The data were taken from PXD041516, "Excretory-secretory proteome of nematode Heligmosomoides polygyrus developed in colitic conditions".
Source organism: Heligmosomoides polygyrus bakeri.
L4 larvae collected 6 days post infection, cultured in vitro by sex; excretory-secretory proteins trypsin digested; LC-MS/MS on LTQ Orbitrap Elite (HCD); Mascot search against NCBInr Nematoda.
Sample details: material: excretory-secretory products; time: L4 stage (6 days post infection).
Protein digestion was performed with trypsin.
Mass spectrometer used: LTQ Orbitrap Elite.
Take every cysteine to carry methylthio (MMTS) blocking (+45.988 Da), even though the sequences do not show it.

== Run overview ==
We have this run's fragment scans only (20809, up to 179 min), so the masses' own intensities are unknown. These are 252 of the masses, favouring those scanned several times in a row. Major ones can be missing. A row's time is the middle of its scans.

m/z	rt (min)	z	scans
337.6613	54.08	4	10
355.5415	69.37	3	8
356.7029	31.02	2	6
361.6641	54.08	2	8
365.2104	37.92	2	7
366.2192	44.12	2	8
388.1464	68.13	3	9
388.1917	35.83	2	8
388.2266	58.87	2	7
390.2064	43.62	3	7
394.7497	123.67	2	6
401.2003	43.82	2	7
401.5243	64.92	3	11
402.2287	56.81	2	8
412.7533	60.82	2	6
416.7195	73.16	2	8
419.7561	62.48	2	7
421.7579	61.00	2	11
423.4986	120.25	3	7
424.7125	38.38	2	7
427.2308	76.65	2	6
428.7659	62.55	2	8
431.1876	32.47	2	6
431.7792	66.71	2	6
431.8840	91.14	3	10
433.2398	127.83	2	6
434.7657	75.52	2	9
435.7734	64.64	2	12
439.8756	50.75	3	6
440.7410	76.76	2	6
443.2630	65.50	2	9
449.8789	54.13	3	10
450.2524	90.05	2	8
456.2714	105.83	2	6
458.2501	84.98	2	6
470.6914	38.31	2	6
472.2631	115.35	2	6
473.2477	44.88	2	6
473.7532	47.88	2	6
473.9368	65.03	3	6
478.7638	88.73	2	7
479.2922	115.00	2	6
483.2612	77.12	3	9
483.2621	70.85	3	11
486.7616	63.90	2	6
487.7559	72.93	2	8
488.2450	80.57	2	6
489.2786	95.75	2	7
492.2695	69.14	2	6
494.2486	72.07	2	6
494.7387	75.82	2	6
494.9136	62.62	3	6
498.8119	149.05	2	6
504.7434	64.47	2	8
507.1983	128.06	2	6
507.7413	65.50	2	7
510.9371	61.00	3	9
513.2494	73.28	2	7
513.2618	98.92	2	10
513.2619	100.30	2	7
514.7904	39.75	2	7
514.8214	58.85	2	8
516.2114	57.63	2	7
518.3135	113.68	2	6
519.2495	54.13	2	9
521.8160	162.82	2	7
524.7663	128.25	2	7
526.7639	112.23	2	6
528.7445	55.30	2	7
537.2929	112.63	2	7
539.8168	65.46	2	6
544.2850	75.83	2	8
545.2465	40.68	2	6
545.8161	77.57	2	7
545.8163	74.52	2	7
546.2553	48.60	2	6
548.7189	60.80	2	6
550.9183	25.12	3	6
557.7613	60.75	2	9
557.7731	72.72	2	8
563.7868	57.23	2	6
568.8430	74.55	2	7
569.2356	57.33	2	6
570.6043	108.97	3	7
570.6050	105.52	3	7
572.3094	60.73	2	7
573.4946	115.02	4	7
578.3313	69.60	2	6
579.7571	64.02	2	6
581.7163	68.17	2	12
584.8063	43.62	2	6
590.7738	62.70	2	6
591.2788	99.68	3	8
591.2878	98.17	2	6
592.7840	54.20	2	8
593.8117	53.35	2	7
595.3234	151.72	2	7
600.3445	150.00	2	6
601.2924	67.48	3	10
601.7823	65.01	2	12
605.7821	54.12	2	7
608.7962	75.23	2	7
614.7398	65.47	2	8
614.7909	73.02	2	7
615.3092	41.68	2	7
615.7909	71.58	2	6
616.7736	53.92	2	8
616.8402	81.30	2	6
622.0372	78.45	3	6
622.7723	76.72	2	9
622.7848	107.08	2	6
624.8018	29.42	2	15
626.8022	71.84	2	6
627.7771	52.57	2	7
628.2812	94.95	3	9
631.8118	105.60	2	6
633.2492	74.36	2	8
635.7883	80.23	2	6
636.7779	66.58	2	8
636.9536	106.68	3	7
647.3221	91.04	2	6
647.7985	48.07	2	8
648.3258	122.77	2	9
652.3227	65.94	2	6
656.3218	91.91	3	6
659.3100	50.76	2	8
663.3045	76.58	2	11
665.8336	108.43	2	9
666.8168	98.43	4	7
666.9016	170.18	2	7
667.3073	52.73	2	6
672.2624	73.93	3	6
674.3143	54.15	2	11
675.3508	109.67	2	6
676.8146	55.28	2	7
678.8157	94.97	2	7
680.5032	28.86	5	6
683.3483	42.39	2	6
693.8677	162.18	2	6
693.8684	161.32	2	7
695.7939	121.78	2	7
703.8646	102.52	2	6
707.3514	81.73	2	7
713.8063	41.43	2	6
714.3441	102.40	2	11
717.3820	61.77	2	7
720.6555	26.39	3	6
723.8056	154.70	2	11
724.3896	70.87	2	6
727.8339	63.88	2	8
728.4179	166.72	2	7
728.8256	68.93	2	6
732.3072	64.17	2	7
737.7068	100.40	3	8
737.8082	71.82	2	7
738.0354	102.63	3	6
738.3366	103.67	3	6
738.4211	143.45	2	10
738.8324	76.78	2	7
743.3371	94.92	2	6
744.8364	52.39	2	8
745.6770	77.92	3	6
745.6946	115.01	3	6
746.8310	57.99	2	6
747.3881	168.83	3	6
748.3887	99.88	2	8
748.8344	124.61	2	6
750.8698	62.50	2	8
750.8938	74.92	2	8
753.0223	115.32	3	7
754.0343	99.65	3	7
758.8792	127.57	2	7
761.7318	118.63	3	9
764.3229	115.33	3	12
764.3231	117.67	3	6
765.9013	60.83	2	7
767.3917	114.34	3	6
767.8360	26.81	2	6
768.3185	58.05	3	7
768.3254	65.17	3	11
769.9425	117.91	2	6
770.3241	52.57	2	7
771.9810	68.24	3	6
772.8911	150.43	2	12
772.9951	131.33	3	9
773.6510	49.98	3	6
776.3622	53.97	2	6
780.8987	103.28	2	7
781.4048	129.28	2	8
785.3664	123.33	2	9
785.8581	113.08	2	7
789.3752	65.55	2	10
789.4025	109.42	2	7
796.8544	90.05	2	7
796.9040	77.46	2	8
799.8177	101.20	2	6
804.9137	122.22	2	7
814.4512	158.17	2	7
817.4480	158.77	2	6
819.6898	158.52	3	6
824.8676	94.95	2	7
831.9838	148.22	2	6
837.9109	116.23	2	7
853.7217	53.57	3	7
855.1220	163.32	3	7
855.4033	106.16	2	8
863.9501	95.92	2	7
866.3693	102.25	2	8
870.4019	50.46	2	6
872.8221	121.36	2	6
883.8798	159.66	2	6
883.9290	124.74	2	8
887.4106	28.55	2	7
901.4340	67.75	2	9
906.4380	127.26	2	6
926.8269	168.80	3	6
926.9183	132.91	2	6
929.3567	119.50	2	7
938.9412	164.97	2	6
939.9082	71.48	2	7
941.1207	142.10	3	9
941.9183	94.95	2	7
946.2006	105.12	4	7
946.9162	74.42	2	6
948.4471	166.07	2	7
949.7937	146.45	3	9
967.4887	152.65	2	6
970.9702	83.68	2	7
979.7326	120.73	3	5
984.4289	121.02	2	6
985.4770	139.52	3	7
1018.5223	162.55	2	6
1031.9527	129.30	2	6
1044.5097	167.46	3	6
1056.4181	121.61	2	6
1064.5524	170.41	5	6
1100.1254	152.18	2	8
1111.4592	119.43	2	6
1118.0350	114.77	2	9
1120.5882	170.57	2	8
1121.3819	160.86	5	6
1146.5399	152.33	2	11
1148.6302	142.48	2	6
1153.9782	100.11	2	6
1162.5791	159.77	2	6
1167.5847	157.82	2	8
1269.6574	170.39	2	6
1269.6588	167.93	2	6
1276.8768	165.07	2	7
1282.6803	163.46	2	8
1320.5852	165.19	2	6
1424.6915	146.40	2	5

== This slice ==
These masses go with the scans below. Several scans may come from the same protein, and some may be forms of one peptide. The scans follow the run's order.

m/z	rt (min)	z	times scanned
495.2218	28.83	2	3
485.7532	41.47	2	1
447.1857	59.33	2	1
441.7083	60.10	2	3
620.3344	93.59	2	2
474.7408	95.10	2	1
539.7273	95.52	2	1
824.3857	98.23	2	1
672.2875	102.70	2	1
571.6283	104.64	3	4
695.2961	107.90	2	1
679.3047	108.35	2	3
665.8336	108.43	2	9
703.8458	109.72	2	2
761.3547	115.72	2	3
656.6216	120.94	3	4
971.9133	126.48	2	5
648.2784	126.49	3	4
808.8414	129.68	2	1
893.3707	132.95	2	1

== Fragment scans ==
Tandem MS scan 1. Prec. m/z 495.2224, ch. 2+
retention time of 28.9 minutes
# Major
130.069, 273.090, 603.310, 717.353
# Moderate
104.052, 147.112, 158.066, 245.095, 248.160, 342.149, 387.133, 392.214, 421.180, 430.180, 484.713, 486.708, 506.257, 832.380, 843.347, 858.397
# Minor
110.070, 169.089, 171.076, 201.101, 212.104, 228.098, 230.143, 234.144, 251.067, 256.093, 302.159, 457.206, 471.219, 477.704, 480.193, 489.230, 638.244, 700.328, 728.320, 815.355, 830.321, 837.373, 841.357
Hits:
1. [Delta:H(2)C(2)]-MDNPNGSTK (90%)
Source protein: Sushi domain-containing protein (HPBE_LOCUS14078, A0A183FZB9)
Fragment ions:
- immonium M, 104.052
- a1, 130.069
- y1, 147.112
- b1, 158.066
- int NP, 212.104
- a2, 245.095
- y2, 248.160
- b2, 273.090
- y6(2+), 302.159
- b3, 387.133
- y4, 392.214
- int PNGST, 457.206
- precursor-NH3(2+), 486.708
- y5-NH3, 489.230
- y5, 506.257
- y6, 603.310
- y7-NH3, 700.328
- y7, 717.353
- y8-NH3, 815.355
- y8, 832.380

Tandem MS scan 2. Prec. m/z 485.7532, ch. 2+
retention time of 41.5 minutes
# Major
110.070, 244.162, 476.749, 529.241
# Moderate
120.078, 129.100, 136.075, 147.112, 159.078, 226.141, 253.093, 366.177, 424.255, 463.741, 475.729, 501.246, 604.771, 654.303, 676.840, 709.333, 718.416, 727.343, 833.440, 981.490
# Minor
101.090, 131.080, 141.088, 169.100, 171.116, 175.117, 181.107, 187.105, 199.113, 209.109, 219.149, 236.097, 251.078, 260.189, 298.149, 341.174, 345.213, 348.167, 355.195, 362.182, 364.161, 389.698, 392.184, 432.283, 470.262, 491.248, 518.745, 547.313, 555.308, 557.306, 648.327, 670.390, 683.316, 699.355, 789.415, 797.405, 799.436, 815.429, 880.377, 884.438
Hits:
1. HDLYPTPK (99%)
Source protein: Pept_C1 domain-containing protein (A0A8L8KQY9)
Fragment ions:
- immonium H, 110.070
- immonium Y, 136.075
- y1, 147.112
- y2, 244.162
- b2, 253.093
- y3, 345.213
- b3-H2O, 348.167
- b3, 366.177
- int DLY, 392.184
- y4-H2O, 424.255
- precursor-H2O(2+), 476.749
- a4, 501.246
- b4, 529.241
- b6-H2O, 709.333
- y6, 718.416
- b6, 727.343
- y7-H2O, 815.429
- y7, 833.440

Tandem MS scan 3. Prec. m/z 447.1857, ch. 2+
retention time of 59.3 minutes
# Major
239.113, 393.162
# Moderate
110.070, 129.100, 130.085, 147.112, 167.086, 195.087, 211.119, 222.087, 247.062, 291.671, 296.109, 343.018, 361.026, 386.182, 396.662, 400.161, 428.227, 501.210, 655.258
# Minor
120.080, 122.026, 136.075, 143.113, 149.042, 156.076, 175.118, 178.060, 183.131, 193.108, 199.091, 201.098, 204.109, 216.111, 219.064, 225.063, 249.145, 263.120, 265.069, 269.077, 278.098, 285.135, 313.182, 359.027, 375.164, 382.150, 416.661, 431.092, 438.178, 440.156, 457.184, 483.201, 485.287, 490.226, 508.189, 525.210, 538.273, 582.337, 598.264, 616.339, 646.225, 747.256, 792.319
Hits:
1. THFDPCK (99%)
Source protein: Pept_C1 domain-containing protein (A0A8L8KQY9)
Fragment ions:
- immonium H, 110.070
- immonium F, 120.080
- y1-NH3, 130.085
- y1, 147.112
- a2, 211.119
- b2, 239.113
- y2-H2O, 278.098
- int HF, 285.135
- y2, 296.109
- b3, 386.182
- y3, 393.162
- y6(2+), 396.662
- int HFD, 400.161
- precursor-H2O(2+), 438.178
- b4-H2O, 483.201
- b4, 501.210
- y4, 508.189
- b5, 598.264
- y5, 655.258
- b6, 747.256
- y6, 792.319

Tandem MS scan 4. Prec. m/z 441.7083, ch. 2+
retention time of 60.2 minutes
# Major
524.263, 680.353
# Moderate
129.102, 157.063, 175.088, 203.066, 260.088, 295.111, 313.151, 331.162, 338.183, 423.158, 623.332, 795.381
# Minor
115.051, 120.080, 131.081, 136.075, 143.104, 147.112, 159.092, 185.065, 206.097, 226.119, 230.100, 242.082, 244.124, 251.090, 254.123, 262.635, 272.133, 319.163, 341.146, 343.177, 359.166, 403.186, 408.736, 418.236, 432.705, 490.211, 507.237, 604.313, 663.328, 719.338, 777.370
Hits:
1. SDGVWYR (99%)
Source protein: Sushi domain-containing protein (HPBE_LOCUS14078, A0A183FZB9)
Fragment ions:
- immonium Y, 136.075
- immonium W, 159.092
- b2, 203.066
- b3, 260.088
- y2, 338.183
- b4-H2O, 341.146
- int GVW, 343.177
- precursor-H2O(2+), 432.705
- y3-NH3, 507.237
- y3, 524.263
- y4, 623.332
- y5-NH3, 663.328
- y5, 680.353
- y6-H2O, 777.370
- y6, 795.381

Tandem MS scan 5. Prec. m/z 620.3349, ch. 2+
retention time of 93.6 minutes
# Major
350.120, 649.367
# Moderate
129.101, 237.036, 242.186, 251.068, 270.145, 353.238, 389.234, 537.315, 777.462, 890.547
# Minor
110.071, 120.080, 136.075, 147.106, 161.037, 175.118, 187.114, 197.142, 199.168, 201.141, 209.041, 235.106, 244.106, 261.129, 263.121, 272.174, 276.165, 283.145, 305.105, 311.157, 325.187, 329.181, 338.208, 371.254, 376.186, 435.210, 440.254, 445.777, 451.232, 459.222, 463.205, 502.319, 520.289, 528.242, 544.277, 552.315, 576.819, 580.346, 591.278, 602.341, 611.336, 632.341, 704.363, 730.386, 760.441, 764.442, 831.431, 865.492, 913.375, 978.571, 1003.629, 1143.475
Hits:
1. SCLLKPYLTR (99%)
Source protein: Sushi domain-containing protein (HPBE_LOCUS14078, A0A183FZB9)
Fragment ions:
- immonium Y, 136.075
- y1, 175.118
- a2, 209.041
- b2, 237.036
- int LK, 242.186
- y2, 276.165
- y5(2+), 325.187
- b3, 350.120
- y6(2+), 389.234
- a4, 435.210
- y7(2+), 445.777
- b4, 463.205
- y8(2+), 502.319
- y4, 552.315
- y9(2+), 576.819
- y5-NH3, 632.341
- y5, 649.367
- y6-NH3, 760.441
- y6, 777.462
- y7, 890.547
- y8, 1003.629

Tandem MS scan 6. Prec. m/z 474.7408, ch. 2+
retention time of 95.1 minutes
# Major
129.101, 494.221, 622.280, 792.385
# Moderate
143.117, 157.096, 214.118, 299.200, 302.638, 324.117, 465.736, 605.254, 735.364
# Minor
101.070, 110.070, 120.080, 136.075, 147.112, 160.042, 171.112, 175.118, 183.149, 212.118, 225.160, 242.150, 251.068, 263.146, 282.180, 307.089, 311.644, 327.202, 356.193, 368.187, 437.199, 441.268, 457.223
Hits:
1. GVGLQGICR (99%)
Source protein: Sushi domain-containing protein (HPBE_LOCUS14078, A0A183FZB9)
Fragment ions:
- immonium Q, 101.070
- a2, 129.101
- int GL-CO, 143.117
- b2, 157.096
- int GL, 171.112
- y1, 175.118
- b3, 214.118
- int LQ, 242.150
- y2-NH3, 307.089
- y5(2+), 311.644
- y2, 324.117
- b4, 327.202
- int GLQG, 356.193
- y6(2+), 368.187
- y3, 437.199
- precursor-H2O(2+), 465.736
- y4, 494.221
- y5-NH3, 605.254
- y5, 622.280
- y6, 735.364
- y7, 792.385

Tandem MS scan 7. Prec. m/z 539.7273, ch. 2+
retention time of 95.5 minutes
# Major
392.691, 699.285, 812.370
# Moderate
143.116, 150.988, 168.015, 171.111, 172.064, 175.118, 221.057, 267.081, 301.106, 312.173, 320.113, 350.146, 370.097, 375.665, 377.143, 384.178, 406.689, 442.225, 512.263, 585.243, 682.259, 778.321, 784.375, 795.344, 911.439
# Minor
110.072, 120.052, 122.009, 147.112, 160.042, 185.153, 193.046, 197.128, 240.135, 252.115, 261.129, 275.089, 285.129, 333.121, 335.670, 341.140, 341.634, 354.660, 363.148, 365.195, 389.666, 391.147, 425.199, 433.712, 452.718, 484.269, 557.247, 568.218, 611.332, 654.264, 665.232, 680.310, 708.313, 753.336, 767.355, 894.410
Hits:
1. NGEFHNLVC (98%)
Source protein: Sushi domain-containing protein (HPBE_LOCUS14078, A0A183FZB9)
Fragment ions:
- immonium H, 110.072
- y1, 168.015
- y2, 267.081
- b6-H2O(2+), 341.140
- b6-NH3(2+), 341.634
- b6(2+), 350.146
- int HNL, 365.195
- b7(2+), 406.689
- int FHNL, 512.263
- a5, 557.247
- b5-NH3, 568.218
- b5, 585.243
- b6-NH3, 682.259
- b6, 699.285
- a7, 784.375
- b7-NH3, 795.344
- b7, 812.370
- b8-NH3, 894.410
- b8, 911.439

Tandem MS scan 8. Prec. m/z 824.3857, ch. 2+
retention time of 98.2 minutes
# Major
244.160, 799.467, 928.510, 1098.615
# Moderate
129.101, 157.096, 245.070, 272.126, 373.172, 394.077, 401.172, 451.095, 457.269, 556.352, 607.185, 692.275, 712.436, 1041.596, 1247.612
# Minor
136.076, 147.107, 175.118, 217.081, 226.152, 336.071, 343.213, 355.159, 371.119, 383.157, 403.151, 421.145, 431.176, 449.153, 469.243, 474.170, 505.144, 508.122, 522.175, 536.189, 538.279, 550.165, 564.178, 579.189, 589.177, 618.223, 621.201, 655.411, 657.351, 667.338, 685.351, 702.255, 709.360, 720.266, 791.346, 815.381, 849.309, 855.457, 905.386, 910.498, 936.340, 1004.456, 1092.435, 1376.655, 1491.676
Hits:
1. GVDECGIESGVVGGVPK (99%)
Source protein: Pept_C1 domain-containing protein (A0A8L8KQY9)
Fragment ions:
- a2, 129.101
- b2, 157.096
- int ES, 217.081
- b3, 272.126
- int ECG, 336.071
- a4, 373.172
- b4-H2O, 383.157
- int DEC, 394.077
- b4, 401.172
- int ECGI, 449.153
- int DECG, 451.095
- y5, 457.269
- b5, 550.165
- y6, 556.352
- a6, 579.189
- b6-H2O, 589.177
- b6, 607.185
- y7, 655.411
- a7, 692.275
- b7-H2O, 702.255
- y8, 712.436
- b7, 720.266
- y9, 799.467
- precursor-H2O(2+), 815.381
- b8, 849.309
- y10-H2O, 910.498
- y10, 928.510
- b9, 936.340
- y11, 1041.596
- b11, 1092.435
- y12, 1098.615
- y13, 1247.612
- y14, 1376.655
- y15, 1491.676

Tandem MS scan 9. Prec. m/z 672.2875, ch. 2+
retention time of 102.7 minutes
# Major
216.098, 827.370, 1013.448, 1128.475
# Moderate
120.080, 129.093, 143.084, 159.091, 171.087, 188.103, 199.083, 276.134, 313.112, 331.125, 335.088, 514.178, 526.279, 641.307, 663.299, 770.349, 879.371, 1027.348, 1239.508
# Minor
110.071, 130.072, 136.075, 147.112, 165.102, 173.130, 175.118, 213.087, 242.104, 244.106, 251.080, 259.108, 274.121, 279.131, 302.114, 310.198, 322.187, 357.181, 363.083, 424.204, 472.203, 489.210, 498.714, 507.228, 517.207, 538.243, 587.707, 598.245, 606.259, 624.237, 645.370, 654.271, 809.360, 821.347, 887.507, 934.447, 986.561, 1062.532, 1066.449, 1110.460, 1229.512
Hits:
1. NTDWGEDGFFR (99%)
Source protein: Pept_C1 domain-containing protein (A0A8L8KQY9)
Fragment ions:
- immonium F, 120.080
- immonium W, 159.091
- y1, 175.118
- a2, 188.103
- b2, 216.098
- int DW-CO, 274.121
- int DW, 302.114
- b3-H2O, 313.112
- y2, 322.187
- b3, 331.125
- a4, 489.210
- y8-NH3(2+), 498.714
- y8(2+), 507.228
- b4, 517.207
- y4, 526.279
- y10-H2O(2+), 606.259
- y5, 641.307
- y6, 770.349
- y7-H2O, 809.360
- y7, 827.370
- y8, 1013.448
- y9-H2O, 1110.460
- y9, 1128.475
- y10, 1229.512

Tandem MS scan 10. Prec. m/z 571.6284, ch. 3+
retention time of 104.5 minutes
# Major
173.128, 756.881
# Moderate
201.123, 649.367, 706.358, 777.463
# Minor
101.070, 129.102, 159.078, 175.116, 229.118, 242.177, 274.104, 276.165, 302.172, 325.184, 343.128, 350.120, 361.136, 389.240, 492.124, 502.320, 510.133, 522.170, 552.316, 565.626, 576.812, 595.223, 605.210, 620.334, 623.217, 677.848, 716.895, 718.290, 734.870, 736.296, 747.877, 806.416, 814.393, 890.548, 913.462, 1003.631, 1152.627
Relative to scan 5, this peptide measures about 473.21 Da heavier. Shared peaks include that scan's y4, y5, y5(2+), y6, y7, y8, y8(2+) and y9(2+).
Hits:
1. TVTGDSCLLKPYLTR (99%)
Source protein: Sushi domain-containing protein (HPBE_LOCUS14078, A0A183FZB9)
Fragment ions:
- int TG, 159.078
- a2, 173.128
- y1, 175.116
- b2, 201.123
- int TGD, 274.104
- y2, 276.165
- b3, 302.172
- y5(2+), 325.184
- int SCL, 350.120
- int TGDS, 361.136
- y8(2+), 502.320
- y4, 552.316
- precursor-H2O(3+), 565.626
- y9(2+), 576.812
- y10(2+), 620.334
- y5, 649.367
- y11(2+), 677.848
- y12(2+), 706.358
- y13-H2O(2+), 747.877
- y13(2+), 756.881
- y6, 777.463
- y14(2+), 806.416
- y7, 890.548
- y8, 1003.631
- y9, 1152.627

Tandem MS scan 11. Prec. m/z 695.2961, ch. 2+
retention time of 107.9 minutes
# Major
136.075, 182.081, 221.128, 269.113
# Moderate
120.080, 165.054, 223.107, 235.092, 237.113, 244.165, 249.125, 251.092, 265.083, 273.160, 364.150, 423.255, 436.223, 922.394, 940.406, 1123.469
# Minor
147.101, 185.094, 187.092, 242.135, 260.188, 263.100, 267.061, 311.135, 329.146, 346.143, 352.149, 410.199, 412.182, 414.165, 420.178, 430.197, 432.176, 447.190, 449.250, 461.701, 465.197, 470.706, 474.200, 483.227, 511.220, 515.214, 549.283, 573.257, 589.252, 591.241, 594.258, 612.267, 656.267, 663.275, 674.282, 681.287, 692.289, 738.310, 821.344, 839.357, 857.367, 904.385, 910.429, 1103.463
Hits:
1. TFDFTSGTTYSY (99%)
Source protein: Sushi domain-containing protein (HPBE_LOCUS14078, A0A183FZB9)
Fragment ions:
- immonium F, 120.080
- immonium Y, 136.075
- y1, 182.081
- a2, 221.128
- b2, 249.125
- int FD, 263.100
- y2, 269.113
- b3-H2O, 346.143
- int TYS, 352.149
- b3, 364.150
- y3-H2O, 414.165
- y3, 432.176
- a4, 483.227
- b4, 511.220
- y4-H2O, 515.214
- b5-H2O, 594.258
- b5, 612.267
- b6-H2O, 681.287
- b7-H2O, 738.310
- b8-H2O, 839.357
- b8, 857.367
- b9-H2O, 940.406
- b10-H2O, 1103.463
- y10-H2O, 1123.469

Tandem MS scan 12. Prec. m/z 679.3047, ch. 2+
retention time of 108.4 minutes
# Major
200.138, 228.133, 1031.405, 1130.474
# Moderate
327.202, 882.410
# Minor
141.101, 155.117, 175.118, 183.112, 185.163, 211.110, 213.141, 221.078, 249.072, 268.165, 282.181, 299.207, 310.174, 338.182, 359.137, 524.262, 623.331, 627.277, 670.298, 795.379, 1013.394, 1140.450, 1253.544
Relative to scan 4, this peptide measures about 475.19 Da heavier. Recurring here: that scan's y2, y3, y4 and y6.
Hits:
1. NLVCSDGVWYR (99%)
Source protein: Sushi domain-containing protein (HPBE_LOCUS14078, A0A183FZB9)
Fragment ions:
- y1, 175.118
- a2, 200.138
- b2-NH3, 211.110
- int VC-CO, 221.078
- b2, 228.133
- int VC, 249.072
- a3, 299.207
- b3-NH3, 310.174
- b3, 327.202
- y2, 338.182
- y3, 524.262
- y4, 623.331
- precursor-H2O(2+), 670.298
- y6, 795.379
- y7, 882.410
- y8-H2O, 1013.394
- y8, 1031.405
- y9, 1130.474

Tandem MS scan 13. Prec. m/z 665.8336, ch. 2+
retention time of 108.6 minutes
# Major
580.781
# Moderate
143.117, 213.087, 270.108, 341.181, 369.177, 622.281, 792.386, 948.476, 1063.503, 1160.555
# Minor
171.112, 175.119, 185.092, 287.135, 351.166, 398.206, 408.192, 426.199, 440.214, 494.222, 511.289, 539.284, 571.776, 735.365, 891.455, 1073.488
Against scan 6, this peptide measures about 382.19 Da heavier. Shared peaks include that scan's y1, y4, y5, y6 and y7. Shifted by that mass: that scan's b2 to 539.284 (b6 here).
Hits:
1. AVPDGVGLQGICR (99%)
Source protein: Sushi domain-containing protein (HPBE_LOCUS14078, A0A183FZB9)
Fragment ions:
- a2, 143.117
- b2, 171.112
- y1, 175.119
- int PD-CO, 185.092
- int PD, 213.087
- int PDG, 270.108
- int VPDG, 369.177
- int PDGVG, 426.199
- b5, 440.214
- y4, 494.222
- a6, 511.289
- b6, 539.284
- y11-H2O(2+), 571.776
- y11(2+), 580.781
- y5, 622.281
- y6, 735.365
- y7, 792.386
- y8, 891.455
- y9, 948.476
- y10, 1063.503
- y11, 1160.555

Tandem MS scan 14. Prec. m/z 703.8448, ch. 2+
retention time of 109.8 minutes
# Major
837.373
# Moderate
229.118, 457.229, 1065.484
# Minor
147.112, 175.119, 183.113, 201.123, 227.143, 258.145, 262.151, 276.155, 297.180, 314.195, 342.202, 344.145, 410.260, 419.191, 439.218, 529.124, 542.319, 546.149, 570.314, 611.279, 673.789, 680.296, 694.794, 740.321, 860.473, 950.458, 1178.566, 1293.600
Hits:
1. LDIDIPESFDSR (99%)
Source protein: Pept_C1 domain-containing protein (A0A8L8KQY9)
Fragment ions:
- y1, 175.119
- a2, 201.123
- b2, 229.118
- y2, 262.151
- b3, 342.202
- int DID, 344.145
- y7(2+), 419.191
- b4-H2O, 439.218
- b4, 457.229
- a5, 542.319
- b5, 570.314
- y5, 611.279
- y6, 740.321
- y7, 837.373
- y8, 950.458
- y9, 1065.484
- y10, 1178.566
- y11, 1293.600

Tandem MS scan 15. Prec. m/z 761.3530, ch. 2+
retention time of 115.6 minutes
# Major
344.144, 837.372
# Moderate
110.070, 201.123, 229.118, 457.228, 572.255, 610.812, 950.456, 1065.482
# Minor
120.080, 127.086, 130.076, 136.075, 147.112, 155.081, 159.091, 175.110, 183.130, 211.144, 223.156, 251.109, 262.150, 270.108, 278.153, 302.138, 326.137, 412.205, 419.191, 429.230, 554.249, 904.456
Against scan 14, this peptide measures about 115.02 Da heavier. The peaks in common include that scan's y2, y7, y7(2+), y8 and y9. Shifted by that mass: that scan's b3 to 457.228 (b4 here), b4 to 572.255 (b5 here).
Hits:
1. DLDIDIPESFDSR (90%)
Source protein: Pept_C1 domain-containing protein (A0A8L8KQY9)
Fragment ions:
- immonium F, 120.080
- a2, 201.123
- int IP, 211.144
- b2, 229.118
- y2, 262.150
- b3-H2O, 326.137
- b3, 344.144
- y7(2+), 419.191
- a4, 429.230
- b4, 457.228
- b5-H2O, 554.249
- b5, 572.255
- y7, 837.372
- y8, 950.456
- y9, 1065.482

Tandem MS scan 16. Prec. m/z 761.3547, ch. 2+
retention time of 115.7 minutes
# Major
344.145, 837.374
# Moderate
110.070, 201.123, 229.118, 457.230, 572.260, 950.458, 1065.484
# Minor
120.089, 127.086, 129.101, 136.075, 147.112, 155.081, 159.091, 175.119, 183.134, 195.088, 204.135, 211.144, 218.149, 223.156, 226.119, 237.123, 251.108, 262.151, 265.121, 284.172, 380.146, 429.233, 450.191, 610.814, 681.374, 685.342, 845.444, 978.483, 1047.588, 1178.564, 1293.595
The same precursor as scan 15 and at about the same time. Shared peaks include that scan's b2, b3, b4, b5, y2, y7, y8 and y9.
Hits:
1. DLDIDIPESFDSR (99%)
Source protein: Pept_C1 domain-containing protein (A0A8L8KQY9)
Fragment ions:
- y1, 175.119
- a2, 201.123
- int IP, 211.144
- b2, 229.118
- y2, 262.151
- b3, 344.145
- a4, 429.233
- b4, 457.230
- b5, 572.260
- b6, 685.342
- y7, 837.374
- y8, 950.458
- y9, 1065.484
- y10, 1178.564
- y11, 1293.595

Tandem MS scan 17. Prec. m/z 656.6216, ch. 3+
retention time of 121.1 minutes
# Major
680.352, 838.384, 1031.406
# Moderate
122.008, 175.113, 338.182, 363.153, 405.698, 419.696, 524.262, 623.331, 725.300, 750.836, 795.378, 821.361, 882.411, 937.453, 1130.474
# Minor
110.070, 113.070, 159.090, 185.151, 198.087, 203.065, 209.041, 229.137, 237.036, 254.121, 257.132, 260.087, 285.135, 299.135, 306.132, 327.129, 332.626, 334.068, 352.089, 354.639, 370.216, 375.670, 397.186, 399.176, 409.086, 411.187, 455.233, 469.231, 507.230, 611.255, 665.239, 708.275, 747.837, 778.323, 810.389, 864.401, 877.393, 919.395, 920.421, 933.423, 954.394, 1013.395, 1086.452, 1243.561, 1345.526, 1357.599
Relative to scan 12, this peptide measures about 610.25 Da heavier. Recurring here: scan 12's y2, y3, y4, y6, y7, y8 and y9. Shifted by that mass: that scan's b2 to 838.384 (b7 here), b3 to 937.453 (b8 here).
Hits:
1. [Delta:H(2)C(2)]-NGEFHNLVCSDGVWYR (80%)
Source protein: Sushi domain-containing protein (HPBE_LOCUS14078, A0A183FZB9), if the peptide is right
Fragment ions:
- immonium H, 110.070
- a1, 113.070
- immonium W, 159.090
- b2, 198.087
- int SD, 203.065
- int CS-CO, 209.041
- int CS, 237.036
- y3-NH3(2+), 254.121
- int SDG, 260.087
- int FH, 285.135
- a3, 299.135
- b5(2+), 306.132
- b3, 327.129
- y2, 338.182
- b6-NH3(2+), 354.639
- b6(2+), 363.153
- int FHN, 399.176
- int CSDG, 409.086
- b7-NH3(2+), 411.187
- b7(2+), 419.696
- b8(2+), 469.231
- y3-NH3, 507.230
- y3, 524.262
- b5, 611.255
- y4, 623.331
- y5, 680.352
- b6-NH3, 708.275
- b6, 725.300
- y12(2+), 747.837
- y6, 795.378
- a7, 810.389
- y13(2+), 821.361
- b7, 838.384
- y7-H2O, 864.401
- y7, 882.411
- b8-NH3, 920.421
- b8, 937.453
- y8-H2O, 1013.395
- y8, 1031.406
- b9, 1086.452
- y9, 1130.474
- y10, 1243.561
- b12, 1345.526
- y11, 1357.599

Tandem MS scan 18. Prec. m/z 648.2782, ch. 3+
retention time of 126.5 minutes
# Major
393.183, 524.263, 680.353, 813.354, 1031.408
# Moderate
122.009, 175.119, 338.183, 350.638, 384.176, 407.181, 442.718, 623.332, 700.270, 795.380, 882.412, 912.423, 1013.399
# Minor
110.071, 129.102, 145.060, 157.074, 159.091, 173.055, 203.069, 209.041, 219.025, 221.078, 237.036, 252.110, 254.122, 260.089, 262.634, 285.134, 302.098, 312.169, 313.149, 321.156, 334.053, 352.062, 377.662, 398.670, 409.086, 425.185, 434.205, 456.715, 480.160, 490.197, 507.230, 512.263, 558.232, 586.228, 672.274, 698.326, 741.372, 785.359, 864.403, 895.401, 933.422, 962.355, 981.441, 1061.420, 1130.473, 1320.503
Relative to scan 12, the neutral mass is about 585.22 Da heavier. Recurring here: that scan's y1, y2, y3, y4, y6, y7, y8 and y9. Shifted by that mass: that scan's b2 to 813.354 (b7 here), b3 to 912.423 (b8 here).
Hits:
1. N[Deamidated]GEFHNLVCSDGVWYR (98%)
Source protein: Sushi domain-containing protein (HPBE_LOCUS14078, A0A183FZB9)
Fragment ions:
- immonium H, 110.071
- a2, 145.060
- immonium W, 159.091
- b2, 173.055
- y1, 175.119
- int CS-CO, 209.041
- int CS-H2O, 219.025
- int CS, 237.036
- int HN, 252.110
- y3-NH3(2+), 254.122
- int SDG, 260.089
- y3(2+), 262.634
- int FH, 285.134
- b3, 302.098
- y4(2+), 312.169
- y2-NH3, 321.156
- int CSD-H2O, 334.053
- y2, 338.183
- b6(2+), 350.638
- int CSD, 352.062
- b7-NH3(2+), 398.670
- b7(2+), 407.181
- int CSDG, 409.086
- b8(2+), 456.715
- int FHNL, 512.263
- y3, 524.263
- a5, 558.232
- b5, 586.228
- y4, 623.332
- a6, 672.274
- y5, 680.353
- b6, 700.270
- a7, 785.359
- y6, 795.380
- b7, 813.354
- y7-H2O, 864.403
- y7, 882.412
- b8-NH3, 895.401
- b8, 912.423
- y8-H2O, 1013.399
- y8, 1031.408
- b9, 1061.420
- y9, 1130.473
- b12, 1320.503

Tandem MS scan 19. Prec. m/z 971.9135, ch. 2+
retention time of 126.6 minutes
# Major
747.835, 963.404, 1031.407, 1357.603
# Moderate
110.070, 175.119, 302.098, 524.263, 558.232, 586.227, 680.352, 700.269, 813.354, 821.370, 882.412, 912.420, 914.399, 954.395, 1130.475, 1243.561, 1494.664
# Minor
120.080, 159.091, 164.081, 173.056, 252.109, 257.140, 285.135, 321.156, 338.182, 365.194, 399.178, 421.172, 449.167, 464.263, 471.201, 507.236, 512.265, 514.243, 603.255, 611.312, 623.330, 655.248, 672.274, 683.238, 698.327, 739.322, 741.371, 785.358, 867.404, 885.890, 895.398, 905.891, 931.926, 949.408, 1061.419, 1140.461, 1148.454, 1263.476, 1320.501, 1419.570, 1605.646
The same neutral mass as scan 18, at another charge and at about the same time. Shared peaks include scan 18's y1, y2, y3, y4, y5, y7, y8 and y9.
Hits:
1. N[Deamidated]GEFHNLVCSDGVWYR (99%)
Source protein: Sushi domain-containing protein (HPBE_LOCUS14078, A0A183FZB9)
Fragment ions:
- immonium H, 110.070
- immonium F, 120.080
- immonium W, 159.091
- b2, 173.056
- y1, 175.119
- int HN, 252.109
- int FH-CO, 257.140
- int FH, 285.135
- b3, 302.098
- y2-NH3, 321.156
- y2, 338.182
- int HNL, 365.194
- int FHN, 399.178
- a4, 421.172
- b4, 449.167
- int HNLV, 464.263
- int GEFH, 471.201
- y3-NH3, 507.236
- int FHNL, 512.265
- y3, 524.263
- a5, 558.232
- b5, 586.227
- y4, 623.330
- a6, 672.274
- y5, 680.352
- b6-NH3, 683.238
- b6, 700.269
- y12-NH3(2+), 739.322
- y12(2+), 747.835
- a7, 785.358
- b7, 813.354
- y13(2+), 821.370
- y7, 882.412
- y14(2+), 885.890
- b8-NH3, 895.398
- y15-NH3(2+), 905.891
- b8, 912.420
- y15(2+), 914.399
- precursor-NH3(2+), 963.404
- y8, 1031.407
- b9, 1061.419
- y9, 1130.475
- b10, 1148.454
- y10, 1243.561
- b11, 1263.476
- b12, 1320.501
- y11, 1357.603
- b13, 1419.570
- y12, 1494.664
- b14, 1605.646

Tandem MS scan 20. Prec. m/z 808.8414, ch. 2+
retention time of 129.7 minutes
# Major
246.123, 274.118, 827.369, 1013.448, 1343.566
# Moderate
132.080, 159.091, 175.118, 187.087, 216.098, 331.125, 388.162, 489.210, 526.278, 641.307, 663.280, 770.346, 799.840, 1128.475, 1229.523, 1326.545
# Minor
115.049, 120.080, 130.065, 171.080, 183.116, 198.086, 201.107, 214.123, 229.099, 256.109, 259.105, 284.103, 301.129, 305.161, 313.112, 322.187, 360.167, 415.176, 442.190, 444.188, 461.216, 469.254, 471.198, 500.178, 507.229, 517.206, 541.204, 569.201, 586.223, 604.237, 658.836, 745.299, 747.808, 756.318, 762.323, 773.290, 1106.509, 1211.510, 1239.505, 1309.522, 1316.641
Relative to scan 9, this peptide measures about 273.11 Da heavier. Shared peaks include scan 9's y4, y5, y6, y7, y8, y8(2+), y9 and y10. Moved by the same mass: scan 9's b2 to 489.210 (b4 here), b3 to 604.237 (b5 here).
Hits:
1. SWNTDWGEDGFFR (99%)
Source protein: Pept_C1 domain-containing protein (A0A8L8KQY9)
Fragment ions:
- immonium F, 120.080
- immonium W, 159.091
- y1, 175.118
- int NT-H2O, 198.086
- int NT, 216.098
- a2, 246.123
- b2-H2O, 256.109
- b2, 274.118
- int WN, 301.129
- y2-NH3, 305.161
- int NTD-H2O, 313.112
- y2, 322.187
- int NTD, 331.125
- a3, 360.167
- b3, 388.162
- a4, 461.216
- y3, 469.254
- b4-H2O, 471.198
- b4, 489.210
- y8(2+), 507.229
- int WNTD, 517.206
- y4, 526.278
- b5-H2O, 586.223
- b5, 604.237
- y5, 641.307
- y11-H2O(2+), 663.280
- y12-H2O(2+), 756.318
- y6, 770.346
- b6-NH3, 773.290
- precursor-H2O(2+), 799.840
- y7, 827.369
- y8, 1013.448
- y9, 1128.475
- y10-H2O, 1211.510
- y10, 1229.523
- y11-NH3, 1326.545
- y11, 1343.566

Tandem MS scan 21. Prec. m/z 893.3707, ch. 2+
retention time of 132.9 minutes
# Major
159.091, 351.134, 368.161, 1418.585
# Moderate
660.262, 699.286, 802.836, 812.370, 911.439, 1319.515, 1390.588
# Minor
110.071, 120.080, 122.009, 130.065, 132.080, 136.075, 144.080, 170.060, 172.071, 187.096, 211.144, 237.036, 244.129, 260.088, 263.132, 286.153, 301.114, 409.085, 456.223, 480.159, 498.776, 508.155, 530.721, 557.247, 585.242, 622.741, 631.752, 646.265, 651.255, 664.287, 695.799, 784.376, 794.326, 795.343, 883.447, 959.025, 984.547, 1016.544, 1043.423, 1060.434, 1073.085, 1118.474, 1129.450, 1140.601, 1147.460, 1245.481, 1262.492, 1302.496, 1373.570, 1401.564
Compared with scan 7, the neutral mass is about 707.29 Da heavier. Recurring here: that scan's b5, b6, b7 and b8.
Hits:
1. NGEFHNLVCSDGVWY (99%)
Source protein: Sushi domain-containing protein (HPBE_LOCUS14078, A0A183FZB9)
Fragment ions:
- immonium H, 110.071
- immonium F, 120.080
- immonium Y, 136.075
- immonium W, 159.091
- b2, 172.071
- int CS, 237.036
- int SDG, 260.088
- int VW, 286.153
- b3, 301.114
- y2, 368.161
- int CSDG, 409.085
- b8(2+), 456.223
- b9(2+), 530.721
- a5, 557.247
- b5, 585.242
- b11-H2O(2+), 622.741
- b11(2+), 631.752
- b12-H2O(2+), 651.255
- b12(2+), 660.262
- b6, 699.286
- a7, 784.376
- b14-NH3(2+), 794.326
- b7-NH3, 795.343
- b14(2+), 802.836
- b7, 812.370
- a8, 883.447
- b8, 911.439
- b9, 1060.434
- b10-H2O, 1129.450
- b10, 1147.460
- b11, 1262.492
- b12-NH3, 1302.496
- b12, 1319.515
- a13, 1390.588
- b13-NH3, 1401.564
- b13, 1418.585

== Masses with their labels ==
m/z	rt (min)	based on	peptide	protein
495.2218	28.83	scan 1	[Delta:H(2)C(2)]-MDNPNGSTK	Sushi domain-containing protein (A0A183FZB9)
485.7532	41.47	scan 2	HDLYPTPK	Pept_C1 domain-containing protein (A0A8L8KQY9)
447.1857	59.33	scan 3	THFDPCK	Pept_C1 domain-containing protein (A0A8L8KQY9)
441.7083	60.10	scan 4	SDGVWYR	Sushi domain-containing protein (A0A183FZB9)
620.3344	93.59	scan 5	SCLLKPYLTR	Sushi domain-containing protein (A0A183FZB9)
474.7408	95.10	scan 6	GVGLQGICR	Sushi domain-containing protein (A0A183FZB9)
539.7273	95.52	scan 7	NGEFHNLVC	Sushi domain-containing protein (A0A183FZB9)
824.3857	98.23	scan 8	GVDECGIESGVVGGVPK	Pept_C1 domain-containing protein (A0A8L8KQY9)
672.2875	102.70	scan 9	NTDWGEDGFFR	Pept_C1 domain-containing protein (A0A8L8KQY9)
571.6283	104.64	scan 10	TVTGDSCLLKPYLTR	Sushi domain-containing protein (A0A183FZB9)
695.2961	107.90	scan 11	TFDFTSGTTYSY	Sushi domain-containing protein (A0A183FZB9)
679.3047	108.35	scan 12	NLVCSDGVWYR	Sushi domain-containing protein (A0A183FZB9)
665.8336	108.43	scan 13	AVPDGVGLQGICR	Sushi domain-containing protein (A0A183FZB9)
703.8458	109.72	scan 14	LDIDIPESFDSR	Pept_C1 domain-containing protein (A0A8L8KQY9)
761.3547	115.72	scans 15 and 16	DLDIDIPESFDSR	Pept_C1 domain-containing protein (A0A8L8KQY9)
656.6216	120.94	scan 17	[Delta:H(2)C(2)]-NGEFHNLVCSDGVWYR (uncertain)	Sushi domain-containing protein (A0A183FZB9), if the peptide is right
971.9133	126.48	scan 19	N[Deamidated]GEFHNLVCSDGVWYR	Sushi domain-containing protein (A0A183FZB9)
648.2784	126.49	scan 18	N[Deamidated]GEFHNLVCSDGVWYR	Sushi domain-containing protein (A0A183FZB9)
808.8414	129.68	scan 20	SWNTDWGEDGFFR	Pept_C1 domain-containing protein (A0A8L8KQY9)
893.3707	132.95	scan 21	NGEFHNLVCSDGVWY	Sushi domain-containing protein (A0A183FZB9)

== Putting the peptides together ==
- Scans 1, 4, 5, 6, 7, 10, 11, 12, 13, 18, 19 and 21: 11 peptides of Sushi domain-containing protein (HPBE_LOCUS14078, A0A183FZB9). These scans cover residues 18-32 and 37-86 of its 91 residues. Scan 17 may belong here too.
- Scans 2, 3, 8, 9, 14, 15, 16 and 20: 7 peptides of Pept_C1 domain-containing protein (A0A8L8KQY9). These scans cover residues 52-64, 170-184, 278-290 and 294-310 of its 317 residues.